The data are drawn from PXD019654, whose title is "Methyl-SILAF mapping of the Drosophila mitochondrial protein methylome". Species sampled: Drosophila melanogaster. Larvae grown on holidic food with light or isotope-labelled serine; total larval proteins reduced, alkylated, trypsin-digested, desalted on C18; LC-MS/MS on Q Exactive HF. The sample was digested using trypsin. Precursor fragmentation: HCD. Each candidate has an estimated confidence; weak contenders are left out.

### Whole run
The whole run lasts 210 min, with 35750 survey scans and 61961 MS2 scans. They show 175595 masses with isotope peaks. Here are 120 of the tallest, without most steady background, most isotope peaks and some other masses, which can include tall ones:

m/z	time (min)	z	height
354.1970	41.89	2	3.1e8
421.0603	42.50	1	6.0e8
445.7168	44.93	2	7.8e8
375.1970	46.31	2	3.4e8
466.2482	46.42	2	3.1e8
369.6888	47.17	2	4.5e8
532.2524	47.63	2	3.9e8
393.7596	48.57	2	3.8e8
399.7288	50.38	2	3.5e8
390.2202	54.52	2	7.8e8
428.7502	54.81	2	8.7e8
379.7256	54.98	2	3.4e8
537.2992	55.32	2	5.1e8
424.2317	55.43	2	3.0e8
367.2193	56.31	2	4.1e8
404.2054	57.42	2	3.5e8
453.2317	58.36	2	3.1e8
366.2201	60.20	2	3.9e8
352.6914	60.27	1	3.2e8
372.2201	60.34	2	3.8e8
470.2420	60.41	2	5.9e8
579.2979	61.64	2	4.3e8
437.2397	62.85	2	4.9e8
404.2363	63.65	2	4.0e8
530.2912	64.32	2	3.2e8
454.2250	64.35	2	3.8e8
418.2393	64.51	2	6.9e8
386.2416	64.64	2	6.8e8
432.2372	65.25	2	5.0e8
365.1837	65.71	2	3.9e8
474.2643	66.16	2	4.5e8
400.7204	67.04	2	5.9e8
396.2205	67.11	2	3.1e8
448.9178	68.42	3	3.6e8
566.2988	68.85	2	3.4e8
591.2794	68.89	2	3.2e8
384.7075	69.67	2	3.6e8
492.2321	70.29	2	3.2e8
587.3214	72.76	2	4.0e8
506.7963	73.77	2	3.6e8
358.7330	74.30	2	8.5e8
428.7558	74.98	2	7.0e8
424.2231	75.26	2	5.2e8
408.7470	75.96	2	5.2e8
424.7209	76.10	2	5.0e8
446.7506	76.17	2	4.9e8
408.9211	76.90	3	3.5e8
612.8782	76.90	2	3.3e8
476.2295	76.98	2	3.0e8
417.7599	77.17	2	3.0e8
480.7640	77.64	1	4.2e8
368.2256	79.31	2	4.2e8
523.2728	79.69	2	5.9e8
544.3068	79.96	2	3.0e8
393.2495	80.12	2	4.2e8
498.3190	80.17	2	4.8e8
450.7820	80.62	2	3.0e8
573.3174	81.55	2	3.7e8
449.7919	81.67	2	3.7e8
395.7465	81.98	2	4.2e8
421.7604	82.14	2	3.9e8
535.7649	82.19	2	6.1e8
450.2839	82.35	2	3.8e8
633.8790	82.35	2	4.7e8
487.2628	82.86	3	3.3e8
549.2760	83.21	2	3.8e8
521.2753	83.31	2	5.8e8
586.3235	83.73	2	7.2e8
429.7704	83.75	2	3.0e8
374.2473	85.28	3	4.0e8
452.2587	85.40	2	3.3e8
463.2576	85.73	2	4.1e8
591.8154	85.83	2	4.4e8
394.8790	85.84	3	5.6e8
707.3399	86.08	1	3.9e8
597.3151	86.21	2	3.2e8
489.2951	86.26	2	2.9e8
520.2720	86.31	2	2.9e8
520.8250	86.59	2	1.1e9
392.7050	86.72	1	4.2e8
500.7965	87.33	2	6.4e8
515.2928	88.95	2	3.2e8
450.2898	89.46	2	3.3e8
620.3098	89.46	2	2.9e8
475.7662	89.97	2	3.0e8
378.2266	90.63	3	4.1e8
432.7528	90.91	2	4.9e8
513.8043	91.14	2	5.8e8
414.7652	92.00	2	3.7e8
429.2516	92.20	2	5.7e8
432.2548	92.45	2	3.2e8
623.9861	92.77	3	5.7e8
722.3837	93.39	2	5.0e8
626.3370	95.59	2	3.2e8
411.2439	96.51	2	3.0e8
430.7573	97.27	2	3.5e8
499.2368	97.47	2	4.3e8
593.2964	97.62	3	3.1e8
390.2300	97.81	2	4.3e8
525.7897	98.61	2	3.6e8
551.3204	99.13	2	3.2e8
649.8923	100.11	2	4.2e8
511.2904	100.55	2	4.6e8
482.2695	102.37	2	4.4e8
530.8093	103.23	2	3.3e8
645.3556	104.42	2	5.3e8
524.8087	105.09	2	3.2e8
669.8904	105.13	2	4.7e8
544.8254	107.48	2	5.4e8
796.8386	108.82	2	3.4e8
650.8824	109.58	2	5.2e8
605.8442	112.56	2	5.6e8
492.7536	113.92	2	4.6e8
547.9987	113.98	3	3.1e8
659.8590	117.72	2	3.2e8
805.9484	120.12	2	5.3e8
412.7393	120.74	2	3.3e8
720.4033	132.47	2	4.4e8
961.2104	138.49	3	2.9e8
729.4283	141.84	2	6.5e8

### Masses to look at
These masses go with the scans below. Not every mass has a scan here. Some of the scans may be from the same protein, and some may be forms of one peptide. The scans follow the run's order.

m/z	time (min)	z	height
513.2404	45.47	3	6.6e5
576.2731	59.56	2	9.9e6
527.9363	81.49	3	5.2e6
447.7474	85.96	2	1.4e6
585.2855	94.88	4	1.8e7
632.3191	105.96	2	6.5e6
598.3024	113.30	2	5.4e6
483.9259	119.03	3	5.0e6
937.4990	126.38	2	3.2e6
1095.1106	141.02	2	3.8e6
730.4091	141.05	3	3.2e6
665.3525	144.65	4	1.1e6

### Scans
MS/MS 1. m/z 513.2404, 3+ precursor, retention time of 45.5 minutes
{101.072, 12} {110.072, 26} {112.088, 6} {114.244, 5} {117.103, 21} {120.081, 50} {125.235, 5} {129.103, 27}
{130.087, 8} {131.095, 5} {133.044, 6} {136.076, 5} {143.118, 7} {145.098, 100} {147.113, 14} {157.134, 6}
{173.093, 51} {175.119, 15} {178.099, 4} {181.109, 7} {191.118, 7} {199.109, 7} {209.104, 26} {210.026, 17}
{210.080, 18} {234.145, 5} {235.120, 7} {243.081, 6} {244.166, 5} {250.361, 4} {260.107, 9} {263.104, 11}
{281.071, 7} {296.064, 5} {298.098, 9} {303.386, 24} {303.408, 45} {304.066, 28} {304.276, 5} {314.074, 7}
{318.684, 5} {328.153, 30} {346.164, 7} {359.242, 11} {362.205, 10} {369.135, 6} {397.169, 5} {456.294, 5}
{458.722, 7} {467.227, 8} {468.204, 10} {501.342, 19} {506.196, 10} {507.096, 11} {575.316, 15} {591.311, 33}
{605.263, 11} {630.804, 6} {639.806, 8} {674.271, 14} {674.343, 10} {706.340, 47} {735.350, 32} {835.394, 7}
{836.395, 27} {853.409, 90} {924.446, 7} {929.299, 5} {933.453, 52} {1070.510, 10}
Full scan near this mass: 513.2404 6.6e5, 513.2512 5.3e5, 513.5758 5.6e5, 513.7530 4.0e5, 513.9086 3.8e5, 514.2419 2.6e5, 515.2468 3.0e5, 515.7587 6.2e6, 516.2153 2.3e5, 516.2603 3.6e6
Ions assigned: y1 +R (175.119), y3 +AL (359.242), y5 +SE (575.316), y6 +C(cam) (735.350), y7 +T (836.395), y8 +P (933.453), y8^2 (467.227), y9 +H (1070.510), y11^2 +HA (639.806), b2 +VC(cam) (260.107), b3 +H (397.169), b4 +A (468.204), b5 +H (605.263), y11-H2O^2 (630.804), internal HAH (346.164), internal C(cam)HA (369.135), internal C(cam)HAH (506.196), immonium H (110.072), immonium R-NH3 (112.088), immonium C(cam) (133.044)
Peptide call: VC(cam)HAHPTC(cam)SEALR (0.99)
Source protein: Dihydrolipoyl dehydrogenase (Dld, Q9VVL7)

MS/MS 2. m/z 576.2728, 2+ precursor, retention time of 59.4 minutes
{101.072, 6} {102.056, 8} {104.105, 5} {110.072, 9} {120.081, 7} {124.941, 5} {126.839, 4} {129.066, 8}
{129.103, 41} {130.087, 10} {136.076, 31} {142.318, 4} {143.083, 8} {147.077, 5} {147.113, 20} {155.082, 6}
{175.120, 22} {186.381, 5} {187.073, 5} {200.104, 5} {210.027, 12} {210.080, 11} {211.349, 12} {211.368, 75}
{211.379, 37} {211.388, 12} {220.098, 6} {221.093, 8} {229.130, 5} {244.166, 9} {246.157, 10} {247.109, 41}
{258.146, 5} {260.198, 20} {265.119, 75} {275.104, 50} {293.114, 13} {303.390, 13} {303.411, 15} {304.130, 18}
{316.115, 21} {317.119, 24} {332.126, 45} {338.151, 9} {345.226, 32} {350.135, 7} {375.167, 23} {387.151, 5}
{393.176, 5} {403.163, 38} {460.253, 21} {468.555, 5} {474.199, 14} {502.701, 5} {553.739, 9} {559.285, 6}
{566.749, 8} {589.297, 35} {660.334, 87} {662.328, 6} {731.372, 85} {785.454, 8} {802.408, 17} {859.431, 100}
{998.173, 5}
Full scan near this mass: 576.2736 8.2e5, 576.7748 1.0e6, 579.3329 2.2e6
Ions assigned: y1 +R (175.120), y2 +A (246.157), y3 +V (345.226), y4 +D (460.253), y5 +E (589.297), y6 +A (660.334), y7 +A (731.372), y8 +A (802.408), y9 +G (859.431), b2 +EY (293.114), b3 +G (350.135), y2-NH3 (229.130), b2-H2O (275.104), b3-H2O (332.126), b4-H2O (403.163), b5-H2O (474.199), a1 (102.056), a2 (265.119), internal GA-CO (101.072), internal GA (129.066), internal AA (143.083), internal GAA (200.104), internal YG (221.093), internal AED (316.115), internal AAED (387.151), immonium Y (136.076)
Peptide call: EYGAAAEDVAR (0.99)
Source protein: Dihydrolipoyl dehydrogenase (Dld, Q9VVL7)

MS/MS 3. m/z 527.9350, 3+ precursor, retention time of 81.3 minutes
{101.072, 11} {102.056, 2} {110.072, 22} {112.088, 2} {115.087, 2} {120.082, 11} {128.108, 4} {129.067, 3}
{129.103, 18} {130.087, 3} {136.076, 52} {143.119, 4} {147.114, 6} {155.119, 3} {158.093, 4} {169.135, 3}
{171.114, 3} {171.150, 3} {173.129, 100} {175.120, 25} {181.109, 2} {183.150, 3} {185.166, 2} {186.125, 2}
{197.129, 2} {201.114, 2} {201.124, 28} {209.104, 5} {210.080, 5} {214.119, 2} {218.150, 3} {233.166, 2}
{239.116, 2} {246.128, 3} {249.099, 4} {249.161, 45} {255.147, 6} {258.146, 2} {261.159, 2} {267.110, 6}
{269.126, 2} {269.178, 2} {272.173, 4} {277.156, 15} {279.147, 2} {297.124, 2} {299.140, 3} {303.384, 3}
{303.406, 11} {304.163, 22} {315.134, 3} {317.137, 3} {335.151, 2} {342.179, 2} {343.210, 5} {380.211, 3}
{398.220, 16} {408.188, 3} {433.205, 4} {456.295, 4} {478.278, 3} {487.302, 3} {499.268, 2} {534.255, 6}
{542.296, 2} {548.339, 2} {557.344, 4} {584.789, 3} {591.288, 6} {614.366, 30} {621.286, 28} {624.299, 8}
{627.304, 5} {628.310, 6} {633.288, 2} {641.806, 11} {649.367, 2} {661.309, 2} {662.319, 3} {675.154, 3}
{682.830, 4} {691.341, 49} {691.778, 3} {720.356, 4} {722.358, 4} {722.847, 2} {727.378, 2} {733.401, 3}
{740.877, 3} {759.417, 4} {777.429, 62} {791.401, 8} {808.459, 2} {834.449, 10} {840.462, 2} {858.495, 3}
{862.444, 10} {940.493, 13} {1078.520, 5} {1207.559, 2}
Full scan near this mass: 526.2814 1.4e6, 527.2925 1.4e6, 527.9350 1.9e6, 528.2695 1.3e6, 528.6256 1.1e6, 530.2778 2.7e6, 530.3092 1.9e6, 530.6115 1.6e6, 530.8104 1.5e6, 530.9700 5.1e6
Ions assigned: y1 +K (147.114), y2 +N (261.159), y5 +SGE (534.255), y12^2 (641.806), y13^2 +V (691.341), y14^2 +V (740.877), b2 +TV (201.124), y1-H2O (129.103), y1-NH3 (130.087), y12-NH3^2 (633.288), y13-NH3^2 (682.830), a2 (173.129), precursor^2 (791.401), internal LGS (258.146), immonium Q (101.072), immonium E (102.056), immonium F (120.082)
Peptide call: TVVSFSQELGSGENK (0.30)
Source protein: GH10642p (hebe, Q7K568), if the peptide is right

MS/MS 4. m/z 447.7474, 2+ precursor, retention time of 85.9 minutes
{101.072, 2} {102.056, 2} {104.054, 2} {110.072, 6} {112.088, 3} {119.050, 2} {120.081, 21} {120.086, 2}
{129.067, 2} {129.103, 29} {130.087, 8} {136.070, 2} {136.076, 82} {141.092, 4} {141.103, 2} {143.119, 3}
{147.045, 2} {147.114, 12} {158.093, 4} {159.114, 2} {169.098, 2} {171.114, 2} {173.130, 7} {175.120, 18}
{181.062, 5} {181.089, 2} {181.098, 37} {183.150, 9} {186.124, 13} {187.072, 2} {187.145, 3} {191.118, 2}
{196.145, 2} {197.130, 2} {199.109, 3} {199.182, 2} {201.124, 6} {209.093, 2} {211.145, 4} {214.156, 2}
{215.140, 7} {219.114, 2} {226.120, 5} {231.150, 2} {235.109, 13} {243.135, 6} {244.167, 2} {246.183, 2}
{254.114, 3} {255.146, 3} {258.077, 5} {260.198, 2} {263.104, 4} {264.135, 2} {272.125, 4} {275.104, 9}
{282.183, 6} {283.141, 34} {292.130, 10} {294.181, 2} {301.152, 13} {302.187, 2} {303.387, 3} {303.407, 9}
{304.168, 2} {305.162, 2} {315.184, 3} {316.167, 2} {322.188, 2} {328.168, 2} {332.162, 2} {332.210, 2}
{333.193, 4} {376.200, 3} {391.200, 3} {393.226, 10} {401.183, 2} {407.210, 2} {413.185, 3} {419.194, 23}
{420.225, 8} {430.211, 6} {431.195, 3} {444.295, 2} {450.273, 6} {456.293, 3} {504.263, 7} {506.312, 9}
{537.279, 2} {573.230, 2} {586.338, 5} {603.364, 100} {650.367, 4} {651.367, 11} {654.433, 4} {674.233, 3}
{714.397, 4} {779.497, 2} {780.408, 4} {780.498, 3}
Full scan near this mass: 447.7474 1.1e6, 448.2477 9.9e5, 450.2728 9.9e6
Ions assigned: y1 +R (175.120), y2 +F (322.188), y3 +A (393.226), y4 +L (506.312), y5 +P (603.364), y5^2 (302.187), b2 +YQ (292.130), y1-NH3 (158.093), y2-NH3 (305.162), y3-NH3 (376.200), y5-NH3 (586.338), y6-NH3 (714.397), b2-NH3 (275.104), a2 (264.135), internal PLA (282.183), immonium Q (101.072), immonium R-NH3 (112.088), immonium F (120.081), immonium Y (136.076)
Peptide call: YQPLAFR (0.99)
Source protein: RE36966p (Dmel\CG7739, Q9VUQ7)

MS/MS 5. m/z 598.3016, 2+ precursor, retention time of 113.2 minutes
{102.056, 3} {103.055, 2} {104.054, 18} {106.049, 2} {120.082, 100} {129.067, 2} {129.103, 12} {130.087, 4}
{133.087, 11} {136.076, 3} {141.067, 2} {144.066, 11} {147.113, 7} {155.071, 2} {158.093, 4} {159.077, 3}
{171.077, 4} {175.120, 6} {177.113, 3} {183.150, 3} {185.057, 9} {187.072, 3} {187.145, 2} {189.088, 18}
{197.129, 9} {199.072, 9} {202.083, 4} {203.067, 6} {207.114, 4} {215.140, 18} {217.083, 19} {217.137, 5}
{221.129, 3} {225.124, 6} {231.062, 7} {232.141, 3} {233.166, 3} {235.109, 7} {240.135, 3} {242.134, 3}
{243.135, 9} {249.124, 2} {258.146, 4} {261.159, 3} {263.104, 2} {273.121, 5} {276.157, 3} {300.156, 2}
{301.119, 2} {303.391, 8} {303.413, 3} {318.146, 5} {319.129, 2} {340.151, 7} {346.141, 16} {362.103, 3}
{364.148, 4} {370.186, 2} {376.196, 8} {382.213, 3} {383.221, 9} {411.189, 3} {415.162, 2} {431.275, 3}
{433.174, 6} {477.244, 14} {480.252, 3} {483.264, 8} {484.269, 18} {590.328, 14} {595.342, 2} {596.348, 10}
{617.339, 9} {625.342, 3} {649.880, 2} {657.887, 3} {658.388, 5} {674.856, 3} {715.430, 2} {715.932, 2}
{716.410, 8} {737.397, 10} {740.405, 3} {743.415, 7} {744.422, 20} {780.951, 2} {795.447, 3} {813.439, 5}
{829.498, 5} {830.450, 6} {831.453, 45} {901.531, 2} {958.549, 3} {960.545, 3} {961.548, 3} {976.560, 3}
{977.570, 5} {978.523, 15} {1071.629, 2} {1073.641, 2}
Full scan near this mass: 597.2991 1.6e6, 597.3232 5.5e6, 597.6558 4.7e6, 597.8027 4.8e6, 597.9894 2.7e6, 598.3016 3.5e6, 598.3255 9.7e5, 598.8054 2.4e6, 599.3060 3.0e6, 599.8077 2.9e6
Ions assigned: -
Peptide call: no reliable match

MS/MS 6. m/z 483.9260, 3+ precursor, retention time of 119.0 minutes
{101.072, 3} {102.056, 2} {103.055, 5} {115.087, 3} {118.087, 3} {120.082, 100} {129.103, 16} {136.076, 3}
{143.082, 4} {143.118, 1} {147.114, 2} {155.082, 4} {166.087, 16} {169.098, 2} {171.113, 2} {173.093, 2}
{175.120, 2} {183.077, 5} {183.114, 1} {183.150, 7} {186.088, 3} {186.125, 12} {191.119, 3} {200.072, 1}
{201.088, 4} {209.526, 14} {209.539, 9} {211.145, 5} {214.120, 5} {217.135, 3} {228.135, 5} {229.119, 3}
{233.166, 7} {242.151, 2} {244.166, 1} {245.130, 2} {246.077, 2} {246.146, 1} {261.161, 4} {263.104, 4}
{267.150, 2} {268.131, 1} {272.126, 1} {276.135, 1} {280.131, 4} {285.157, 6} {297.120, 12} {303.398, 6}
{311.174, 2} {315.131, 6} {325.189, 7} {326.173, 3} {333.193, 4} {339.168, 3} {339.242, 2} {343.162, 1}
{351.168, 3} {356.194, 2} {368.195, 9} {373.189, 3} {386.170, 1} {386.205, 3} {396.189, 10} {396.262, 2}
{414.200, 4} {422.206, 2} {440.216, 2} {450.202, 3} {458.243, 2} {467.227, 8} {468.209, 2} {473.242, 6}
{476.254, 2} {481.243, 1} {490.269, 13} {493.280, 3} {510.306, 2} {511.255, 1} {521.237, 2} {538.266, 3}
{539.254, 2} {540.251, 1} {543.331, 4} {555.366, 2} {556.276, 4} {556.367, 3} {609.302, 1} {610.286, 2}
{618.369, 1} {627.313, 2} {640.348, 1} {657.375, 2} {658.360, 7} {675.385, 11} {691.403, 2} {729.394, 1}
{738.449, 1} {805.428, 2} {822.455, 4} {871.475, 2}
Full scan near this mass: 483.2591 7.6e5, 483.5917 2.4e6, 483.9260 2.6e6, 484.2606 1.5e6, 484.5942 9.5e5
Ions assigned: y1 +F (166.087), y2 +N (280.131), y4 +PI (490.269), y5 +K (618.369), y6 +G (675.385), y7 +F (822.455), b2 +EA (201.088), b3 +N (315.131), b4 +V (414.200), b6 +AA (556.276), b7 +A (627.313), y2-NH3 (263.104), y4-NH3 (473.242), y6-NH3 (658.360), y7-NH3 (805.428), b2-H2O (183.077), b3-H2O (297.120), b4-H2O (396.189), b5-H2O (467.227), b5-NH3 (468.209), b6-H2O (538.266), b6-NH3 (539.254), b7-H2O (609.302), b7-NH3 (610.286), a1 (102.056), a2 (173.093), a4 (386.205), internal AA-CO (115.087), internal AA (143.082), internal VA-CO (143.118), internal VA (171.113), internal PI-CO (183.150), internal AN (186.088), internal GK (186.125), internal PI (211.145), internal NV (214.120), internal IN (228.135), internal VAA (242.151), internal AFG (276.135), internal ANV (285.157), internal PIN (325.189), internal FGK (333.193), internal KPI (339.242), internal ANVA (356.194), internal GKPI (396.262), immonium F (120.082)
Peptide call: EANVAAAFGKPINF isolated at M+1 (0.99)
Source protein: Dihydrolipoyl dehydrogenase (Dld, Q9VVL7)

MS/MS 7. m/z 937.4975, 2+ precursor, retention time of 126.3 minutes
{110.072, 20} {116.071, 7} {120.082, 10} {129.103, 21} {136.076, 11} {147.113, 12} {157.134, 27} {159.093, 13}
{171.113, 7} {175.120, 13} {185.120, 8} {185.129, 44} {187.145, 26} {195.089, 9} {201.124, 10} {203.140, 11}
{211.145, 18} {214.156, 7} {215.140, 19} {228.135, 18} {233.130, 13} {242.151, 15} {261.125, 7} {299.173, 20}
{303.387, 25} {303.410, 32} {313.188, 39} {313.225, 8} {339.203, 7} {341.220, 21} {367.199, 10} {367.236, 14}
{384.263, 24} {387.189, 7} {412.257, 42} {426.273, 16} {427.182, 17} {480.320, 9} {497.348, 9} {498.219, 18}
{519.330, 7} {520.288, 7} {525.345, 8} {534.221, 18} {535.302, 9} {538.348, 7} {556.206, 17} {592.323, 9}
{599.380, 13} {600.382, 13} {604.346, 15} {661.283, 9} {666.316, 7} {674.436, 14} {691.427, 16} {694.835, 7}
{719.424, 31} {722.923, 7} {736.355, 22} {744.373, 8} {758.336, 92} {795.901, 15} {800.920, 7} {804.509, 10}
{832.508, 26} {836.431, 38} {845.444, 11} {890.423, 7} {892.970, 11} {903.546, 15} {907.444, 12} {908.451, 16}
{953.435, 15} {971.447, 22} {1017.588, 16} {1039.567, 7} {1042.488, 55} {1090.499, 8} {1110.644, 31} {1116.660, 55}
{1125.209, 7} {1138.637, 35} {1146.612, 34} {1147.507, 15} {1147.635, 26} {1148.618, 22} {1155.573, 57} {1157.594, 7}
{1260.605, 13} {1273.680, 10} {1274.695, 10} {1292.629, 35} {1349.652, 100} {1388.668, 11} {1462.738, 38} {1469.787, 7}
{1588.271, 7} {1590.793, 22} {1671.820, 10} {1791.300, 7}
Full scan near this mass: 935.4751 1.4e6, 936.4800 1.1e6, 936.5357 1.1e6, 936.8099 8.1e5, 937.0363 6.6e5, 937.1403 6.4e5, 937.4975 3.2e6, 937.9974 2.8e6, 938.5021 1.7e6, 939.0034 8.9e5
Ions assigned: -
Peptide call: not identified

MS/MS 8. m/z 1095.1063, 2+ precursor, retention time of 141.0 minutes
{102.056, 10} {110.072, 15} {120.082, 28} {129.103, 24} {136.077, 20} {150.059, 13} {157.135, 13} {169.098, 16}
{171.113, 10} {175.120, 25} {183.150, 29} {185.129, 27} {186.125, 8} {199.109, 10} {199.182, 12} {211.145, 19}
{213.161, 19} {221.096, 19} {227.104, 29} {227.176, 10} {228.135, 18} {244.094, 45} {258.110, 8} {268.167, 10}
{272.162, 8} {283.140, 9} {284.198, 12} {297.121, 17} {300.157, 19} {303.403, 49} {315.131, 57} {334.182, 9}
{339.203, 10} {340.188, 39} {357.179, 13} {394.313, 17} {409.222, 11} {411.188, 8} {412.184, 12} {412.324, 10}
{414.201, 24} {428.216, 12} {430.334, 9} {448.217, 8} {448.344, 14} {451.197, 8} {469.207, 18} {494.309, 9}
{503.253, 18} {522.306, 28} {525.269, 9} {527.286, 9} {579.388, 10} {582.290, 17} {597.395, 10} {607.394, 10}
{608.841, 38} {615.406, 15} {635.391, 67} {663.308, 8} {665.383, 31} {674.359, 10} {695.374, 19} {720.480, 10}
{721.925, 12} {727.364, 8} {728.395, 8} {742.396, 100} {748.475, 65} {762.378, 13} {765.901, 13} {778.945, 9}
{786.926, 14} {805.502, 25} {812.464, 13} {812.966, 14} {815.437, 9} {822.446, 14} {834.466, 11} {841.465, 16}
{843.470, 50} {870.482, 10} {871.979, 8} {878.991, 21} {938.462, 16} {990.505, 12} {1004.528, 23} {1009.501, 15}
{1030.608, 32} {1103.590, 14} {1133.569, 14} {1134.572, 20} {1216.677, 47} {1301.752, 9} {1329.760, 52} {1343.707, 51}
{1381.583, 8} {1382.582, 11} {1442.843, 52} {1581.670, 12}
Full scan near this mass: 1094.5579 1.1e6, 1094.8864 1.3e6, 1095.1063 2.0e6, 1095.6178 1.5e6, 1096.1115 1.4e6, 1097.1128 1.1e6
Ions assigned: y1 +M (150.059), y2 +A (221.096), y3 +L (334.182), b2 +IL (227.176), b3 +G (284.198), b5 +TH (522.306), b6 +I (635.391), b7 +I (748.475), b8 +G (805.502), b11 +PGA (1030.608), b13 +GE (1216.677), b13^2 (608.841), b14 +L (1329.760), b14^2 (665.383), b15 +I (1442.843), b15^2 (721.925), b16^2 +N (778.945), b17^2 +E (843.470), b18^2 +A (878.991), b17-H2O^2 (834.466), b18-NH3^2 (870.482), a2 (199.182), a5 (494.309), a6 (607.394), a7 (720.480), internal AGE (258.110), internal IGP (268.167), internal LGT (272.162), internal GPGA (283.140), internal NEA-H2O (297.121), internal GEL (300.157), internal NEA (315.131), internal INE (357.179), internal LGTH (409.222), internal PGAGE (412.184), internal NEAV (414.201), internal INEA (428.216), internal PGAGEL (525.269), immonium E (102.056), immonium H (110.072)
Peptide call: ILGTHIIGPGAGELINEAVLAM (0.99)
Source protein: Dihydrolipoyl dehydrogenase (Dld, Q9VVL7)

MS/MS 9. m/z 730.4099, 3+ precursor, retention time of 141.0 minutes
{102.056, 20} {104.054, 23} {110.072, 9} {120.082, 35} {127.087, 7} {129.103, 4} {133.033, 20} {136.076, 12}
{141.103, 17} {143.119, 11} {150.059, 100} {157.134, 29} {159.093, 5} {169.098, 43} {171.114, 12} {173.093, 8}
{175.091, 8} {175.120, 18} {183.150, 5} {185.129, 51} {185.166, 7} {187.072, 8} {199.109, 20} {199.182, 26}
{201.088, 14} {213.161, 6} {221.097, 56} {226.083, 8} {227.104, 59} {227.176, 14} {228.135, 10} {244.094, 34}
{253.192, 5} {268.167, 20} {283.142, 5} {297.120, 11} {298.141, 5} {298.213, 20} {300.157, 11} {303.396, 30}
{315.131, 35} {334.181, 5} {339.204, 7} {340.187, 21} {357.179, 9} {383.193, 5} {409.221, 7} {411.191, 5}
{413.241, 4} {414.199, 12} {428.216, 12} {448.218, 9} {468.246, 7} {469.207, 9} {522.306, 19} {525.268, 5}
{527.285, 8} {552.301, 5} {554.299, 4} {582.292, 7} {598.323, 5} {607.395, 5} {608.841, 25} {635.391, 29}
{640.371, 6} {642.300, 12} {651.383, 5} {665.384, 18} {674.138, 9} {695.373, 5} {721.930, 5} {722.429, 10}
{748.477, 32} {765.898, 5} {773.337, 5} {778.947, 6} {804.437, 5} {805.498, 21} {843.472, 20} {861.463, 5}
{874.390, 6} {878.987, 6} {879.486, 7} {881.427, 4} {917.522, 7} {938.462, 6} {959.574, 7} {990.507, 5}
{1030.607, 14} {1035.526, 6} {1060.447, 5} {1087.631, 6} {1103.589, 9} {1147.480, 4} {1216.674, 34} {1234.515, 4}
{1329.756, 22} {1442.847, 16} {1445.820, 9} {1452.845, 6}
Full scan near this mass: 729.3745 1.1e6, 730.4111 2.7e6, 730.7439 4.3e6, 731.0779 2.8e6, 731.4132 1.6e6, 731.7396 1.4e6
The same neutral mass as scan 8, at another charge and at about the same time. The peaks in common include scan 8's b15, b15^2, b16^2, b17^2, b18^2, y1, y2 and y3.
Ions assigned: y1 +M (150.059), y2 +A (221.097), y3 +L (334.181), b2 +IL (227.176), b5 +GTH (522.306), b6 +I (635.391), b7 +I (748.477), b8 +G (805.498), b10 +PG (959.574), b11 +A (1030.607), b12 +G (1087.631), b13 +E (1216.674), b13^2 (608.841), b14 +L (1329.756), b14^2 (665.384), b15 +I (1442.847), b15^2 (721.930), b16^2 +N (778.947), b17^2 +E (843.472), b18^2 +A (878.987), a2 (199.182), a6 (607.395), internal IGP (268.167), internal GPGA (283.142), internal NEA-H2O (297.120), internal GEL (300.157), internal NEA (315.131), internal INE (357.179), internal LGTH (409.221), internal GELI (413.241), internal NEAV (414.199), internal INEA (428.216), internal PGAGEL (525.268), immonium E (102.056), immonium M (104.054), immonium H (110.072), b18^2 M+1 (879.486)
Peptide call: ILGTHIIGPGAGELINEAVLAM (0.99)
Source protein: Dihydrolipoyl dehydrogenase (Dld, Q9VVL7)

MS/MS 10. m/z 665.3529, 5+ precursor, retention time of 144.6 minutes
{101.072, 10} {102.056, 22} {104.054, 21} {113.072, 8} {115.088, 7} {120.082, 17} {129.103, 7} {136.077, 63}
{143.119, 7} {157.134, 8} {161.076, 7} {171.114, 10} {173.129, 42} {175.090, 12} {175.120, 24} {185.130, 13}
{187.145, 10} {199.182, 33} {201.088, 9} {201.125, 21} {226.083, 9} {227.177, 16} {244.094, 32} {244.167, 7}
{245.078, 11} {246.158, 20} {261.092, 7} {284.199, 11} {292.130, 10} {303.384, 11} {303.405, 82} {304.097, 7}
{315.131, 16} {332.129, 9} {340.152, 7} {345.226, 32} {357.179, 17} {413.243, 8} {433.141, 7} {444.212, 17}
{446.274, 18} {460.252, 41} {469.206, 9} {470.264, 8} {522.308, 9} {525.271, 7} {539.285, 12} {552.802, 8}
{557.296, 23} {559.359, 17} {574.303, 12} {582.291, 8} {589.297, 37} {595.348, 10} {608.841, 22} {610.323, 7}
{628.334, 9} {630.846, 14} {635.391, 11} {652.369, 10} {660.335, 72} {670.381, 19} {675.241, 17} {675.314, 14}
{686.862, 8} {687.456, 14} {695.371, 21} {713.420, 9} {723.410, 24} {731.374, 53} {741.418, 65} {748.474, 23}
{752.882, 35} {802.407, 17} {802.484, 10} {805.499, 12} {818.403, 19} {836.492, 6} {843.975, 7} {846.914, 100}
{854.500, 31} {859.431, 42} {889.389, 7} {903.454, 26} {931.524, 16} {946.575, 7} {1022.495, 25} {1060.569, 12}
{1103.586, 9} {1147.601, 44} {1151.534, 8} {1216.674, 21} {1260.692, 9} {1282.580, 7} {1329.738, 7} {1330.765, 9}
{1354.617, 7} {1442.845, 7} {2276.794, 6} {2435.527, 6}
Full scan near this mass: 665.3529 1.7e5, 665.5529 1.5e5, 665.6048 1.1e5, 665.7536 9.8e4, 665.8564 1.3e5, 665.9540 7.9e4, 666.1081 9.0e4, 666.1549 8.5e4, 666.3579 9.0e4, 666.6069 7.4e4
Ions assigned: y1 +R (175.120), y2 +A (246.158), y3 +V (345.226), y4 +D (460.252), y5 +E (589.297), y6 +A (660.335), y7 +A (731.374), y8 +A (802.407), y9 +G (859.431), y10 +Y (1022.495), y11 +E (1151.534), y12 +M (1282.580), b2 +IL (227.177), b3 +G (284.199), b5 +TH (522.308), b6 +I (635.391), b7 +I (748.474), b8 +G (805.499), b13 (1216.674), b13^2 (608.841), b15 +LI (1442.845), a2 (199.182), internal YGA (292.130), internal NEA (315.131), internal AME (332.129), internal INE (357.179), internal GELI (413.243), internal ELIN (470.264), internal PGAGEL (525.271), immonium E (102.056), immonium M (104.054), immonium Y (136.077)
Peptide call: ILGTHIIGPGAGELINEAVLAMEYGAAAEDVAR isolated at M+1 (0.95); alternatively ILGTHIIGPGAGELIN(deam)EAVLAMEYGAAAEDVAR (0.05)
The 1 Da shift has two readings: isotope or deamidation.
Source protein: Dihydrolipoyl dehydrogenase (Dld, Q9VVL7)

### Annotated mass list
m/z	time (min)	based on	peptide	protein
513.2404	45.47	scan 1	VC(cam)HAHPTC(cam)SEALR	Dld
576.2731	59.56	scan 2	EYGAAAEDVAR	Dld
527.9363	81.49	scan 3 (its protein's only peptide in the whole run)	TVVSFSQELGSGENK (only a guess)	hebe, if the peptide is right (rests on one peptide)
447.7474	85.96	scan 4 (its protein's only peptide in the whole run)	YQPLAFR	RE36966p (Q9VUQ7) (rests on one peptide)
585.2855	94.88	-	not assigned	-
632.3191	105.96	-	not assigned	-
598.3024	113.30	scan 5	not assigned	-
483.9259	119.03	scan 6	EANVAAAFGKPINF isolated at M+1	Dld
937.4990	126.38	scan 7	not assigned	-
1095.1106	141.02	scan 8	ILGTHIIGPGAGELINEAVLAM	Dld
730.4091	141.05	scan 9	ILGTHIIGPGAGELINEAVLAM	Dld
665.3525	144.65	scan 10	ILGTHIIGPGAGELINEAVLAMEYGAAAEDVAR isolated at M+1	Dld

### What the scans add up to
- Scans 1, 2, 6, 8, 9 and 10: 5 peptides of Dihydrolipoyl dehydrogenase (Dld, Q9VVL7). These scans cover residues 445-504 of its 504 residues.